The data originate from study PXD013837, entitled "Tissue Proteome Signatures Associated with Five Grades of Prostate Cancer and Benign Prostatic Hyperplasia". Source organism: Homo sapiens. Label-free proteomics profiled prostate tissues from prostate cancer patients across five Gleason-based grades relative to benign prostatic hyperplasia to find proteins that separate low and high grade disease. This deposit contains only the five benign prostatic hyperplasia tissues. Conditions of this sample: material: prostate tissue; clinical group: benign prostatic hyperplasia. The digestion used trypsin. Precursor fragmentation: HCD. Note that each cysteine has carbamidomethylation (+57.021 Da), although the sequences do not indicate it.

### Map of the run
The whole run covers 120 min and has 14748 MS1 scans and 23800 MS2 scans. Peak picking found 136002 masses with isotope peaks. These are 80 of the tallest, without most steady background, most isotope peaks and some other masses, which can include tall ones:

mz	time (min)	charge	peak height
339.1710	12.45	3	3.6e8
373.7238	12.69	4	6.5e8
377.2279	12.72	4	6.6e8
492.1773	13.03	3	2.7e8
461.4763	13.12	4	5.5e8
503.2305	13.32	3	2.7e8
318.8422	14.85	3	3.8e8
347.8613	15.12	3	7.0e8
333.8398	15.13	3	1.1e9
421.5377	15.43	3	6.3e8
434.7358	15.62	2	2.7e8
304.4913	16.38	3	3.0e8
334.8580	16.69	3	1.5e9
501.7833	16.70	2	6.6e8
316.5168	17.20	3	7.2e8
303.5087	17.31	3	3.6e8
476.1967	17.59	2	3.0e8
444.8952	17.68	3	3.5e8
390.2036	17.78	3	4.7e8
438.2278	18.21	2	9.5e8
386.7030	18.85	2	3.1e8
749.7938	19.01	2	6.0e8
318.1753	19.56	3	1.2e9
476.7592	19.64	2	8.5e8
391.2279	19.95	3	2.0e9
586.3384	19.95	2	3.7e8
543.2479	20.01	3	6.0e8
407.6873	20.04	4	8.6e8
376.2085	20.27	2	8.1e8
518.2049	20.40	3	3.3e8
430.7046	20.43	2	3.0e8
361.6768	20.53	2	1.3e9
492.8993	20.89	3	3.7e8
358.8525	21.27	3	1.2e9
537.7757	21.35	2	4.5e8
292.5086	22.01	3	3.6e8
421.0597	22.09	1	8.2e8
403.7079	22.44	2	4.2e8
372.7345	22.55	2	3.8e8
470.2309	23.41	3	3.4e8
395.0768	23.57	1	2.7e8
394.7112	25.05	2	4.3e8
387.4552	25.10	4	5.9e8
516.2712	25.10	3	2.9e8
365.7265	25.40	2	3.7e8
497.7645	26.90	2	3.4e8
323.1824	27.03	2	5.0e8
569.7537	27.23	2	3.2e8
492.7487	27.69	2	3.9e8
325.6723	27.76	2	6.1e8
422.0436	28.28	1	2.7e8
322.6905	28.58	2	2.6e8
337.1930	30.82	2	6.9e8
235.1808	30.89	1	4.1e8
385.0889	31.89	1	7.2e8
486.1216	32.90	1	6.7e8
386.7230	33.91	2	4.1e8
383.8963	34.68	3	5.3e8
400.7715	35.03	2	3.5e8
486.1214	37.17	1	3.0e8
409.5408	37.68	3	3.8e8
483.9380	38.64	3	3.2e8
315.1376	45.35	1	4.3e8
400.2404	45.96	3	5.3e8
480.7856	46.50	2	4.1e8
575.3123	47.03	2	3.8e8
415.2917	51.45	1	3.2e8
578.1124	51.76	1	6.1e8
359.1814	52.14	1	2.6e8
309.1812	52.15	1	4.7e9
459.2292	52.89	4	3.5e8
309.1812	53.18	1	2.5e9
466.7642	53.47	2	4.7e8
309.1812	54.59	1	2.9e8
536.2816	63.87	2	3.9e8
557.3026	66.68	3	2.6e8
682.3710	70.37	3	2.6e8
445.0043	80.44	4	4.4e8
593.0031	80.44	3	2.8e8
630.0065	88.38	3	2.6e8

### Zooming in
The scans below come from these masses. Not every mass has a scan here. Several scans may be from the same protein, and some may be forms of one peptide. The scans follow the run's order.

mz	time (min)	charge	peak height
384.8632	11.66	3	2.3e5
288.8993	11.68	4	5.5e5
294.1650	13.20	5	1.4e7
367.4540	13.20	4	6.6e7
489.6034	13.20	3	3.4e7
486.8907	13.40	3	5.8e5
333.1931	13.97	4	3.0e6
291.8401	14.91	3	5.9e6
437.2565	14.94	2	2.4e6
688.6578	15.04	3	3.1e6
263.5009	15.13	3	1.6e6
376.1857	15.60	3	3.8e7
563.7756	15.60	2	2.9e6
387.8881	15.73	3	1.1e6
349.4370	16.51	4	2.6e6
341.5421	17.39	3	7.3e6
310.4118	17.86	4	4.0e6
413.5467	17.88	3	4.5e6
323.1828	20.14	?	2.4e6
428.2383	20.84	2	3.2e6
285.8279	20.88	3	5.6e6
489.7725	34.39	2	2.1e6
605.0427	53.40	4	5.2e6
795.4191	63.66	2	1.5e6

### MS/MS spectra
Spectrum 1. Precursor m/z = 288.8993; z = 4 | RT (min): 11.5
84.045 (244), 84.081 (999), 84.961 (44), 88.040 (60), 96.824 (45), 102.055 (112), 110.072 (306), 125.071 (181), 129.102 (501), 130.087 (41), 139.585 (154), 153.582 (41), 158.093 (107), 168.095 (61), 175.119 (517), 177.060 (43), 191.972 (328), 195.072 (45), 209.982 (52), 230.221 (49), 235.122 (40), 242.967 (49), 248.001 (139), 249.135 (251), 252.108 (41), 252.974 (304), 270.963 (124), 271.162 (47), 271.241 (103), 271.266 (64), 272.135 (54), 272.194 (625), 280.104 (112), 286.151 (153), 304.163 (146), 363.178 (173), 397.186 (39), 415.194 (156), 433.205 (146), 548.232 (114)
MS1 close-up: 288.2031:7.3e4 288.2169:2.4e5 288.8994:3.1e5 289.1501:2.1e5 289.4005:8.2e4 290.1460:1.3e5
Candidate peptides:
- KHGGPKDEER	good, 90%
From: Superoxide dismutase [Cu-Zn] (SOD1, P00441)
Fragment assignments: y1 (175.119) | y2 (304.163) | y3 (433.205) | y4 (548.232) | y1-NH3 (158.093) | y2-H2O (286.151) | y3-H2O (415.194) | b2-NH3 (249.135) | b2-NH3^2 (125.071) | b3-NH3^2 (153.582) | b4-NH3 (363.178) | internal-HGG (252.108) | imm. E-H2O (84.045) | imm. K-NH3 (84.081) | imm. D (88.040) | imm. E (102.055) | imm. H (110.072)

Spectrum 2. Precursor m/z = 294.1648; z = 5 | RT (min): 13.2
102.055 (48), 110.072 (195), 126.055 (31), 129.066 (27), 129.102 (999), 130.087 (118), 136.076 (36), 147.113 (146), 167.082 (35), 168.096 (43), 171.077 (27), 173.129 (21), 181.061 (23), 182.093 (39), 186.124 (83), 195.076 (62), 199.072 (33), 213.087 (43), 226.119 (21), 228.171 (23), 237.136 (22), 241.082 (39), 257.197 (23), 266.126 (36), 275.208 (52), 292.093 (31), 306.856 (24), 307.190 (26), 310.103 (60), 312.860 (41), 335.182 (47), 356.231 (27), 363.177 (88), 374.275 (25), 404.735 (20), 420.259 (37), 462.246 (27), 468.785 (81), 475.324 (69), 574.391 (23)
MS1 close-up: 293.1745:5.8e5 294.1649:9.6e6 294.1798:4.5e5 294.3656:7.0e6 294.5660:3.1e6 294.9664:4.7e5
Candidate peptides:
- EESGKPGAHVTVKK	firm, 99%
From: Heterogeneous nuclear ribonucleoproteins A2/B1 (HNRNPA2B1, P22626)
Fragment assignments: y1 (147.113) | y2 (275.208) | y3 (374.275) | y4 (475.324) | y5 (574.391) | y6^2 (356.231) | y8^2 (420.259) | y9^2 (468.785) | y9^3 (312.860) | b5^2 (266.126) | y1-H2O (129.102) | y1-NH3 (130.087) | y2-H2O (257.197) | b2-H2O (241.082) | a1 (102.055) | internal-PGA (226.119) | internal-PGAH (363.177) | internal-PGAHV (462.246) | imm. H (110.072)

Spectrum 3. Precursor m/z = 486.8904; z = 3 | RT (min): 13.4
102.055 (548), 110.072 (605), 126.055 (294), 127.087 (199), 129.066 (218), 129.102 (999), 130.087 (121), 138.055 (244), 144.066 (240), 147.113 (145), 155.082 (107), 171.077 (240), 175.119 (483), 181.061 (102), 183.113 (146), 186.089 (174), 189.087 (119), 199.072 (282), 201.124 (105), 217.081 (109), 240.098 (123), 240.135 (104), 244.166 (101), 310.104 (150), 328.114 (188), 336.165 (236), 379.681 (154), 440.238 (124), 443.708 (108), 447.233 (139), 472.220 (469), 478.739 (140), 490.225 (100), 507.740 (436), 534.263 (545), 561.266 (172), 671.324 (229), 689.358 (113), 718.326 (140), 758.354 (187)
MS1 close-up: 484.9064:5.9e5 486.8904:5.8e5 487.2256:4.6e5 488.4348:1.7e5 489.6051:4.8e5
Candidate peptides:
- ESEVAGGASHSSGQR	firm, 99%
From: Synemin (SYNM, O15061)
Fragment assignments: y1 (175.119) | y4 (447.233) | y5 (534.263) | y6 (671.324) | y6^2 (336.165) | y7 (758.354) | y7^2 (379.681) | y9^2 (443.708) | y10^2 (472.220) | y11^2 (507.740) | b2 (217.081) | b2-H2O (199.072) | b3-H2O (328.114) | a1 (102.055) | a2 (189.087) | internal-AG (129.066) | internal-GQ (186.089) | imm. H (110.072)

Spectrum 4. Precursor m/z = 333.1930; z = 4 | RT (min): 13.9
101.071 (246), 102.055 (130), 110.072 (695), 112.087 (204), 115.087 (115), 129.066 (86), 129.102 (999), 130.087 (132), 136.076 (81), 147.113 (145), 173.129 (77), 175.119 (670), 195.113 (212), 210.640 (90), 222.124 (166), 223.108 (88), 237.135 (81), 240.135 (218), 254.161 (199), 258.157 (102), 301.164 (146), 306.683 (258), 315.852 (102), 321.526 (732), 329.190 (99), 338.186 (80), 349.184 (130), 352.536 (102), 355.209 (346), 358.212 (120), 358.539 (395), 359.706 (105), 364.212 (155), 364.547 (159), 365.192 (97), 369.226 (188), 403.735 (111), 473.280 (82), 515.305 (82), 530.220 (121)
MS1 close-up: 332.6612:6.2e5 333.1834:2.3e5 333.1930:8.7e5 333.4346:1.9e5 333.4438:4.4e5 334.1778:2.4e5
Candidate peptides:
- (-17.03)-QKQPRPPPSRR	firm, 99%
From: Adipocyte enhancer-binding protein 1 (AEBP1, Q8IUX7)
Fragment assignments: y1 (175.119) | y4 (515.305) | y4^2 (258.157) | y5^2 (306.683) | y6^2 (355.209) | y8^3 (321.526) | y9^3 (364.212) | b2 (240.135) | b6^2 (359.706) | b2-H2O (222.124) | b2-NH3 (223.108) | imm. Q (101.071) | imm. R-NH3 (112.087) | y9^3 isotope (364.547)

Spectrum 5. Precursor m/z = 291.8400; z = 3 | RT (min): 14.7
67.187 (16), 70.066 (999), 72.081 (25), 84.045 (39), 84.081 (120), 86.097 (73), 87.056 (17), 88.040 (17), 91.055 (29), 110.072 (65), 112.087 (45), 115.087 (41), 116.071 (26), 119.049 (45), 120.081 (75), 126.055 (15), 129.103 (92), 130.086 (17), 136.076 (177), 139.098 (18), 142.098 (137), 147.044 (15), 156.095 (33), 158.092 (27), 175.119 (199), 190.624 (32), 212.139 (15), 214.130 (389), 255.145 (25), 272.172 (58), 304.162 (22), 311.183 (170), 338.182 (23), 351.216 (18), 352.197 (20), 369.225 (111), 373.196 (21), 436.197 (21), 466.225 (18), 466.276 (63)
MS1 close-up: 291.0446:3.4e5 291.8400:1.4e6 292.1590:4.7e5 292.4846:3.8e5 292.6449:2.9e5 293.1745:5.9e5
Candidate peptides:
- RGPPPPPR	firm, 99%
From: RNA-binding motif protein, X chromosome (RBMX, P38159) (or a close relative)
Fragment assignments: y1 (175.119) | y2 (272.172) | y3 (369.225) | y4 (466.276) | b2 (214.130) | b3 (311.183) | b3^2 (156.095) | y1-NH3 (158.092) | y2-NH3 (255.145) | y3-H2O (351.216) | y3-NH3 (352.197) | imm. P (70.066) | imm. R-NH3 (112.087)

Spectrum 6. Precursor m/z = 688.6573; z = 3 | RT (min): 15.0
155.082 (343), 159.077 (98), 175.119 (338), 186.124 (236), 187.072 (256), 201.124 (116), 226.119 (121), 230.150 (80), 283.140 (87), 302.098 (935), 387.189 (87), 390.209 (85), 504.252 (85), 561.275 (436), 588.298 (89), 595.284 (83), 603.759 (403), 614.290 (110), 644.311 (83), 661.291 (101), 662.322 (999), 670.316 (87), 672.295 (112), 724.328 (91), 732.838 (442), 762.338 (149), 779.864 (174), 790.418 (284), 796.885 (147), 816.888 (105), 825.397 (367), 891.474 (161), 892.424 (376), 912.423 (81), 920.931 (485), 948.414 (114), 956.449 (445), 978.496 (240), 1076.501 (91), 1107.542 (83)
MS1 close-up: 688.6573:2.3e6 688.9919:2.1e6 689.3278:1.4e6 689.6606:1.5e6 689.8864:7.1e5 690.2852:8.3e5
Candidate peptides:
- ADDLGKGGNEESTKTGNAGSR	firm, 99%
From: Superoxide dismutase [Cu-Zn] (SOD1, P00441)
Fragment assignments: y1 (175.119) | y4 (390.209) | y5 (504.252) | y6 (561.275) | y7 (662.322) | y8 (790.418) | y10 (978.496) | y11 (1107.542) | y15^2 (732.838) | y16^2 (796.885) | y17^2 (825.397) | y18^3 (588.298) | b2 (187.072) | b3 (302.098) | y7-H2O (644.311) | y15-NH3^2 (724.328) | y17-NH3^2 (816.888) | a2 (159.077) | internal-GK (186.124) | internal-TK (230.150)

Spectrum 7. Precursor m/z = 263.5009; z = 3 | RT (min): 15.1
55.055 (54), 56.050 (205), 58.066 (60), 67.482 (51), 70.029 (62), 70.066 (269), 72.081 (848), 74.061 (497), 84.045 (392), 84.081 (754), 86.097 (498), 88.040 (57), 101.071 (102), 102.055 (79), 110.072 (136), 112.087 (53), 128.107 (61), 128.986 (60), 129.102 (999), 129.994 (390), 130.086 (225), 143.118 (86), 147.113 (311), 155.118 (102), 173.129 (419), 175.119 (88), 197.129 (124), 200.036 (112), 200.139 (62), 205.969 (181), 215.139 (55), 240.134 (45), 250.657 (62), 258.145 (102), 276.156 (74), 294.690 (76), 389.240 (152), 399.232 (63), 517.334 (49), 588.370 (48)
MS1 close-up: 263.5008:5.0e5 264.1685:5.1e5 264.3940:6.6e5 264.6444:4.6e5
Candidate peptides:
- TVAKLEK	firm, 98%
From: Tropomyosin alpha-4 chain (TPM4, P67936)
Fragment assignments: y1 (147.113) | y1^2 (74.061) | y2 (276.156) | y3 (389.240) | y4 (517.334) | y5 (588.370) | y5^2 (294.690) | y1-H2O (129.102) | y1-NH3 (130.086) | y2-H2O (258.145) | y4-NH3^2 (250.657) | a2 (173.129) | internal-AK (200.139) | imm. V (72.081) | imm. E-H2O (84.045) | imm. K-NH3 (84.081) | imm. L/I (86.097) | imm. E (102.055)

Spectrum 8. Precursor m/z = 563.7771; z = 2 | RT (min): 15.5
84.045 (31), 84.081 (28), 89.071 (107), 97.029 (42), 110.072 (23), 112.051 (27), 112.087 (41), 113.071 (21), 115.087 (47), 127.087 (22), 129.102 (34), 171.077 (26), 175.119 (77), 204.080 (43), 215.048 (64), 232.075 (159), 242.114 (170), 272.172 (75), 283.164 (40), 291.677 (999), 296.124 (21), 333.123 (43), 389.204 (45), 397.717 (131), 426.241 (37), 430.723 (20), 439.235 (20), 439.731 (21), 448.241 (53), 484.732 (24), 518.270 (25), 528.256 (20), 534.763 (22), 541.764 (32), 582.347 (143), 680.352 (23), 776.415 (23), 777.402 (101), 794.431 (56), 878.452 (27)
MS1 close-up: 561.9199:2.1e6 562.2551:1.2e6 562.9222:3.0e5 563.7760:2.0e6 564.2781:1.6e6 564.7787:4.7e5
Candidate peptides:
- ACTPDGPRPR	firm, 99%
From: von Willebrand factor A domain-containing protein 1 (VWA1, Q6PCB0)
Fragment assignments: y1 (175.119) | y2 (272.172) | y5 (582.347) | y5^2 (291.677) | y7 (794.431) | y7^2 (397.717) | y8^2 (448.241) | y9^2 (528.256) | b2 (232.075) | b3 (333.123) | y5-NH3^2 (283.164) | y6-NH3 (680.352) | y7-H2O (776.415) | y7-NH3 (777.402) | y7-NH3^2 (389.204) | y8-NH3 (878.452) | y8-H2O^2 (439.235) | y8-NH3^2 (439.731) | a2 (204.080) | imm. R-NH3 (112.087)

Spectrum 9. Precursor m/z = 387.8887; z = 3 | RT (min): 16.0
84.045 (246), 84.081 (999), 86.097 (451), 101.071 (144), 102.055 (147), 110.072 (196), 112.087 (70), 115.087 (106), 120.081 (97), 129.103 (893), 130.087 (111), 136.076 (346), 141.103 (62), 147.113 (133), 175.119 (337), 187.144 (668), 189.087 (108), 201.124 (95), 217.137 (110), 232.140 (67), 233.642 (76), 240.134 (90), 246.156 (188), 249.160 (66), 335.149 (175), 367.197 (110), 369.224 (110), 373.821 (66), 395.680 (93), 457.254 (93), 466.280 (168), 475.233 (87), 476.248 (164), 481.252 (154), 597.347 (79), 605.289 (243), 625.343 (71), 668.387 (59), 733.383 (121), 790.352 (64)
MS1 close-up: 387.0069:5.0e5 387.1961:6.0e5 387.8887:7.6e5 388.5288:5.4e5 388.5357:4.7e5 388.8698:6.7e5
Candidate peptides:
- ARATGPAAPPPR	good, 90%
From: Synemin (SYNM, O15061)
Fragment assignments: y1 (175.119) | y3 (369.224) | y4 (466.280) | y4^2 (233.642) | b5 (457.254) | b7 (625.343) | a7 (597.347) | imm. R-NH3 (112.087)

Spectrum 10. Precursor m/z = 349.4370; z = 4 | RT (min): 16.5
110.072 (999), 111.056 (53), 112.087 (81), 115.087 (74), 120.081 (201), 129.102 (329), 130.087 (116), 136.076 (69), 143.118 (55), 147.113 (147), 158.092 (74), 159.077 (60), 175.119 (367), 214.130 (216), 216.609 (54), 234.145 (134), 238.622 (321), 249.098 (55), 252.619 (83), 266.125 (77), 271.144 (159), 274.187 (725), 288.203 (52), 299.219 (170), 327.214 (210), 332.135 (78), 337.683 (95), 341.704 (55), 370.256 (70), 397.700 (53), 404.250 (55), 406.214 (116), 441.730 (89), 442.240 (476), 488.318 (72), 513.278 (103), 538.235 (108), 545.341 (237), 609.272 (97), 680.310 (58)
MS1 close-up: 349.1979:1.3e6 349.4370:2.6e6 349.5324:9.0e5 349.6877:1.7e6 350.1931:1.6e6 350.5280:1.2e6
Candidate peptides:
- RGLDAAHERDVR	firm, 99%
From: Synemin (SYNM, O15061)
Fragment assignments: y1 (175.119) | y2 (274.187) | y5^2 (337.683) | y6^2 (406.214) | y6^3 (271.144) | y7^2 (441.730) | b2 (214.130) | b3 (327.214) | b4 (442.240) | b5 (513.278) | y1-NH3 (158.092) | y6-NH3^2 (397.700) | a3 (299.219) | internal-HERD (538.235) | imm. H (110.072) | imm. R-NH3 (112.087)

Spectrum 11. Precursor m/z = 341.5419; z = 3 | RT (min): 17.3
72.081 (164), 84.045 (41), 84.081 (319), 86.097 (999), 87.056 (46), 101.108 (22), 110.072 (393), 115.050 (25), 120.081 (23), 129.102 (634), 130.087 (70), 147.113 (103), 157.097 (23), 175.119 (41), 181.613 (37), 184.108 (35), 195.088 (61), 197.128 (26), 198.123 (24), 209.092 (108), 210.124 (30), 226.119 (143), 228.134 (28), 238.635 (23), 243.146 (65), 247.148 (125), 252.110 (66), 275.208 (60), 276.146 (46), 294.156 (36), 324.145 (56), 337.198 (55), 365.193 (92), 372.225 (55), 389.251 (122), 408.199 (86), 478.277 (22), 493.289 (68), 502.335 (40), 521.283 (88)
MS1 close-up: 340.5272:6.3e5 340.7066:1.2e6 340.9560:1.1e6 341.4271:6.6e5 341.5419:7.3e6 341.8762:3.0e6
Candidate peptides:
- KLFIGMVSK	tentative, 40%
- NLHIRELK	speculative, 15%
From: CUGBP Elav-like family member 2 (CELF2, O95319), if the peptide is right
Fragment assignments under the best match: y1 (147.113) | y5 (521.283) | b3 (389.251) | b4 (502.335) | y1-H2O (129.102) | y1-NH3 (130.087) | b3-NH3 (372.225) | a1 (101.108) | imm. V (72.081) | imm. K-NH3 (84.081) | imm. L/I (86.097) | imm. F (120.081)

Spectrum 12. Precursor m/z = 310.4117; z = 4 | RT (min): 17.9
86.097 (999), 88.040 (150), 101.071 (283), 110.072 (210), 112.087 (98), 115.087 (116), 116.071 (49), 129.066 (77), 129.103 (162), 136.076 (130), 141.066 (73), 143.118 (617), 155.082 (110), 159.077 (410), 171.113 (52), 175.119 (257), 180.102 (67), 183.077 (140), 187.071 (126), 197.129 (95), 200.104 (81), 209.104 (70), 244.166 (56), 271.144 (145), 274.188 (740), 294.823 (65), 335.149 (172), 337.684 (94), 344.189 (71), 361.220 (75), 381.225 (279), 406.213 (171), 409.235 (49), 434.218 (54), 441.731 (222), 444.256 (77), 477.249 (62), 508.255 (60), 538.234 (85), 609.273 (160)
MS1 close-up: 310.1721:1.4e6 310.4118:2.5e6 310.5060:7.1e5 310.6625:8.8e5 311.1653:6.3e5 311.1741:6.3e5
Relative to scan 10, this peptide measures about 156.10 Da lighter. Recurring here: that scan's y1, y2, y5^2, y6^2, y6^3 and y7^2. Shifted by that mass: scan 10's b3 to 171.113 (b2 here).
Candidate peptides:
- GLDAAHERDVR	firm, 99%
From: Synemin (SYNM, O15061)
Fragment assignments: y1 (175.119) | y2 (274.188) | y5^2 (337.684) | y6^2 (406.213) | y6^3 (271.144) | y7^2 (441.731) | y7^3 (294.823) | y8^2 (477.249) | b2 (171.113) | a2 (143.118) | internal-DA-CO (159.077) | internal-DA (187.071) | internal-AH (209.104) | internal-HERD (538.234) | imm. L/I (86.097) | imm. D (88.040) | imm. H (110.072) | imm. R-NH3 (112.087)

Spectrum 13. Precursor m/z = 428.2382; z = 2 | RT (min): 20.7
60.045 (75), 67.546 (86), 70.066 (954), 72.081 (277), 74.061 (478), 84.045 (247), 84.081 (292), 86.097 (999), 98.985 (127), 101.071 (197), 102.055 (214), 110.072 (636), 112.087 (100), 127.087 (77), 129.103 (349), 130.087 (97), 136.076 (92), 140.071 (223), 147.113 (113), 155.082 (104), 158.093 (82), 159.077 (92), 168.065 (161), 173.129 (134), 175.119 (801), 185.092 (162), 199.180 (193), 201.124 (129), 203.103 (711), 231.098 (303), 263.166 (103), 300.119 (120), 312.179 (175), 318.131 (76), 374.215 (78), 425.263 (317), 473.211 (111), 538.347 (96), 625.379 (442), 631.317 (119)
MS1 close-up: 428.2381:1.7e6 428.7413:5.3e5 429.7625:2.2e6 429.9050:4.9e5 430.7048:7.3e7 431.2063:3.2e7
Candidate peptides:
- TESIIHR	firm, 98%
From: Pigment epithelium-derived factor (SERPINF1, P36955)
Fragment assignments: y1 (175.119) | y2 (312.179) | y3 (425.263) | y4 (538.347) | y5 (625.379) | b2 (231.098) | b3 (318.131) | y1-NH3 (158.093) | b3-H2O (300.119) | a1 (74.061) | a2 (203.103) | internal-SI-CO (173.129) | internal-SI (201.124) | imm. S (60.045) | imm. E-H2O (84.045) | imm. L/I (86.097) | imm. E (102.055) | imm. H (110.072) | imm. R-NH3 (112.087)

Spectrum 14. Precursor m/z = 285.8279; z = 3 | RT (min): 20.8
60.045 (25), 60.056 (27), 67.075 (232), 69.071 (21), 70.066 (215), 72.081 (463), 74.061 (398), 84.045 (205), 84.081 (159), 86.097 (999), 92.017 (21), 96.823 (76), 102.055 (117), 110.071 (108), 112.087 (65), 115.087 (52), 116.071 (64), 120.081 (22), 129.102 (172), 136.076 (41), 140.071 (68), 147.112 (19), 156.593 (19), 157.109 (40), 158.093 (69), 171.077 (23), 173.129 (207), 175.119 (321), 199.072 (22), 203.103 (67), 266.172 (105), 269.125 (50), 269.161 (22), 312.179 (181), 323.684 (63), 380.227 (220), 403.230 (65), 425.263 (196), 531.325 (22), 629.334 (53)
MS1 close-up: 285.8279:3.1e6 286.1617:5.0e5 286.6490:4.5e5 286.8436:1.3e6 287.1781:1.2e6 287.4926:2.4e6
The same neutral mass as scan 13, at another charge and at about the same time. Shared peaks include that scan's y1, y2 and y3.
Candidate peptides:
- TESIIHR	tentative, 60%
From: Pigment epithelium-derived factor (SERPINF1, P36955), if the peptide is right
Fragment assignments: y1 (175.119) | y2 (312.179) | y2^2 (156.593) | y3 (425.263) | y1-H2O (157.109) | y1-NH3 (158.093) | a1 (74.061) | a2 (203.103) | imm. S (60.045) | imm. E-H2O (84.045) | imm. L/I (86.097) | imm. E (102.055) | imm. H (110.071) | imm. R-NH3 (112.087)

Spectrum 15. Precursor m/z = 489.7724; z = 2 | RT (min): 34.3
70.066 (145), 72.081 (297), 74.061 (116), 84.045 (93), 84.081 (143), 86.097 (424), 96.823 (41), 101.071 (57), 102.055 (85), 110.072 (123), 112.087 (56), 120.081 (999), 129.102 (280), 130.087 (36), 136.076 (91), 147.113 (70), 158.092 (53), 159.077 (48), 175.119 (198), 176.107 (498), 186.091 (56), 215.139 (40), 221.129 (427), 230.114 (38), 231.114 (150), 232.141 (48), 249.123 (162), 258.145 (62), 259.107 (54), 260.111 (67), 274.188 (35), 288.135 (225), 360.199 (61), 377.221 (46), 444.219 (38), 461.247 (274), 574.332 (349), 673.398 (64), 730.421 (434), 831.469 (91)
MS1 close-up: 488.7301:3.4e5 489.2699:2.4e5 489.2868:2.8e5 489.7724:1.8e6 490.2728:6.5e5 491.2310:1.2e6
Candidate peptides:
- FTGVITQGR	firm, 99%
From: Adipocyte enhancer-binding protein 1 (AEBP1, Q8IUX7) (or a close relative)
Fragment assignments: y1 (175.119) | y2 (232.141) | y3 (360.199) | y4 (461.247) | y5 (574.332) | y6 (673.398) | y7 (730.421) | y8 (831.469) | b2 (249.123) | y1-NH3 (158.092) | y4-NH3 (444.219) | b2-H2O (231.114) | b3-H2O (288.135) | a2 (221.129) | internal-TG (159.077) | internal-IT (215.139) | internal-TQ (230.114) | internal-TGV (258.145) | imm. V (72.081) | imm. T (74.061) | imm. Q-NH3 (84.045) | imm. L/I (86.097) | imm. Q (101.071) | imm. R-NH3 (112.087) | imm. F (120.081)

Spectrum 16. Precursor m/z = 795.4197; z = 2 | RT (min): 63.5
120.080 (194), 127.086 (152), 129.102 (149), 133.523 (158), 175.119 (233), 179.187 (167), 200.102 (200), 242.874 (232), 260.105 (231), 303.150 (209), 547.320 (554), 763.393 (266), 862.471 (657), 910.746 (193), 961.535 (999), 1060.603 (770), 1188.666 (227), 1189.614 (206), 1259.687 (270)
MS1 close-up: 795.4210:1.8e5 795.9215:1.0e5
Candidate peptides:
- AMGAAQVVVTDLSATR	firm, 99%
From: Sorbitol dehydrogenase (SORD, Q00796)
Fragment assignments: y1 (175.119) | y5 (547.320) | y7 (763.393) | y8 (862.471) | y9 (961.535) | y10 (1060.603) | y11 (1188.666) | y12 (1259.687) | b3 (260.105) | internal-AQ (200.102)

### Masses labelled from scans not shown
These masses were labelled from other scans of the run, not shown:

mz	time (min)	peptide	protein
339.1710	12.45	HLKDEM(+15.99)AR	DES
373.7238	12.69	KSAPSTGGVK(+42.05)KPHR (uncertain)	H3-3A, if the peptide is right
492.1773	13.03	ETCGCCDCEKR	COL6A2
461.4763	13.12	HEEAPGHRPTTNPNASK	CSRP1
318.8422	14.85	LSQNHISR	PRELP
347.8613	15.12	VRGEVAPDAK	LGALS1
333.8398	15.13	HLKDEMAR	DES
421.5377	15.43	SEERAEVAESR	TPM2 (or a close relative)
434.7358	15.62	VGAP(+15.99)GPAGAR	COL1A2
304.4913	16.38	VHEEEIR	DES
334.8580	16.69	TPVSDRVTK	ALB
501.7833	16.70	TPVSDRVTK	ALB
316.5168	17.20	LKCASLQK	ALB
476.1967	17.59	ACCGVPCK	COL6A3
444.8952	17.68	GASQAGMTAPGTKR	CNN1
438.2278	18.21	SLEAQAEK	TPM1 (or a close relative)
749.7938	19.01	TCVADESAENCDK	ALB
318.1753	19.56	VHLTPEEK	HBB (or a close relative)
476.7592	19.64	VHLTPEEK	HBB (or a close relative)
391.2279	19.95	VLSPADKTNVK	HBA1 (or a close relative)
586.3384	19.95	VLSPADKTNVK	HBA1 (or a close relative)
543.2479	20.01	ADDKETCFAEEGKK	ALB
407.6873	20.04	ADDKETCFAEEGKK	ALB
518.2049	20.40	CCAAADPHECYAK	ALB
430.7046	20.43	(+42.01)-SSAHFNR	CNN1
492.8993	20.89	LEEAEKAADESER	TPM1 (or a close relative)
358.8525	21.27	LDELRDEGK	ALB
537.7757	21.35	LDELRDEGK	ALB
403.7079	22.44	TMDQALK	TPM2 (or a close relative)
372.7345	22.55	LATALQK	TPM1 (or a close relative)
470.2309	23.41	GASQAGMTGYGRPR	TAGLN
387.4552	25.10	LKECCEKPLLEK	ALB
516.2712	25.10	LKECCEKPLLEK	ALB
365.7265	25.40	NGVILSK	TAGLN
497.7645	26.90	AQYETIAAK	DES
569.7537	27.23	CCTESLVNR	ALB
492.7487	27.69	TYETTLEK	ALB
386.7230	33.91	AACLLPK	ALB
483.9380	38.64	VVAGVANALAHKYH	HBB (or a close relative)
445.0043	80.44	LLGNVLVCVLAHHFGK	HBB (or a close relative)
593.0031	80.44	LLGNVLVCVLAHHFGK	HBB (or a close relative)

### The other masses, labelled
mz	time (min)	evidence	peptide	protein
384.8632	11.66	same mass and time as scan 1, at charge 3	KHGGPKDEER	SOD1
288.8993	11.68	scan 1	KHGGPKDEER	SOD1
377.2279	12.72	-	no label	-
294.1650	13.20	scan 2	EESGKPGAHVTVKK	HNRNPA2B1
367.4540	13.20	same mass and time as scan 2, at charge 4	EESGKPGAHVTVKK	HNRNPA2B1
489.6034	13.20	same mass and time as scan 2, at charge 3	EESGKPGAHVTVKK	HNRNPA2B1
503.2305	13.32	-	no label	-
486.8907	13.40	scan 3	ESEVAGGASHSSGQR	SYNM
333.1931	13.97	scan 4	(-17.03)-QKQPRPPPSRR	AEBP1
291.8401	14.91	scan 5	RGPPPPPR	RBMX (or a close relative)
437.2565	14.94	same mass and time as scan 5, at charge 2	RGPPPPPR	RBMX (or a close relative)
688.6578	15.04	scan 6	ADDLGKGGNEESTKTGNAGSR	SOD1
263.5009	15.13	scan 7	TVAKLEK	TPM4
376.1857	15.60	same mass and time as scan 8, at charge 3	ACTPDGPRPR	VWA1
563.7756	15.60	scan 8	ACTPDGPRPR	VWA1
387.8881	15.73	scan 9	ARATGPAAPPPR	SYNM
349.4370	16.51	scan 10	RGLDAAHERDVR	SYNM
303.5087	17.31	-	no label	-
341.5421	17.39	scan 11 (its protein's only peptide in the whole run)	KLFIGMVSK (only a guess)	CELF2, if the peptide is right (rests on one peptide)
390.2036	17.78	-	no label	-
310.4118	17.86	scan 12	GLDAAHERDVR	SYNM
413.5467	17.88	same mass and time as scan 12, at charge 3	GLDAAHERDVR	SYNM
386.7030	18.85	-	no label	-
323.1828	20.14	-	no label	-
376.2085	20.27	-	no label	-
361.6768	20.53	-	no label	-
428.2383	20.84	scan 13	TESIIHR	SERPINF1
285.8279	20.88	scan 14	TESIIHR (uncertain)	SERPINF1, if the peptide is right
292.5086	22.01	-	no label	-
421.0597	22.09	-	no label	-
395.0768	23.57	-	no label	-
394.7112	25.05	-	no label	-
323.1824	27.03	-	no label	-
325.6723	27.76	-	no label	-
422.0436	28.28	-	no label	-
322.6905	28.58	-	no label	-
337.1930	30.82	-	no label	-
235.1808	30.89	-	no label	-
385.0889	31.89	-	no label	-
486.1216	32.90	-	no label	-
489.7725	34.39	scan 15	FTGVITQGR	AEBP1 (or a close relative)
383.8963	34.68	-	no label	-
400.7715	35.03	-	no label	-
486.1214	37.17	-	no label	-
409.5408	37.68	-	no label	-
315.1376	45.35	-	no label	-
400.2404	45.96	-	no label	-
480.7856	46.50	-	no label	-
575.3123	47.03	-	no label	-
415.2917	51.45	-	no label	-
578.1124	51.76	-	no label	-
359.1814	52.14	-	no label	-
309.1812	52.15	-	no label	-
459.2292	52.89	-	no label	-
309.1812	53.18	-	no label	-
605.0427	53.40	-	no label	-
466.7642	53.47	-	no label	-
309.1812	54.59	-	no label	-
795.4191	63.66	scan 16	AMGAAQVVVTDLSATR	SORD
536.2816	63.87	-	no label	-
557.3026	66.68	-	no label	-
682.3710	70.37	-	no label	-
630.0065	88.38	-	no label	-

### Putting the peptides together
- Scans 1 and 6: 2 peptides of Superoxide dismutase [Cu-Zn] (SOD1, P00441). These scans cover residues 71-80 and 124-144 of its 154 residues.
- Scans 3, 9, 10 and 12: 4 peptides of Synemin (SYNM, O15061). These scans cover residues 142-153, 168-179 and 1079-1093 of its 1565 residues.
- Scans 4 and 15: 2 peptides of Adipocyte enhancer-binding protein 1 (AEBP1, Q8IUX7). These scans cover residues 253-263 and 454-462 of its 1158 residues. 1 of the peptides could also come from a close relative.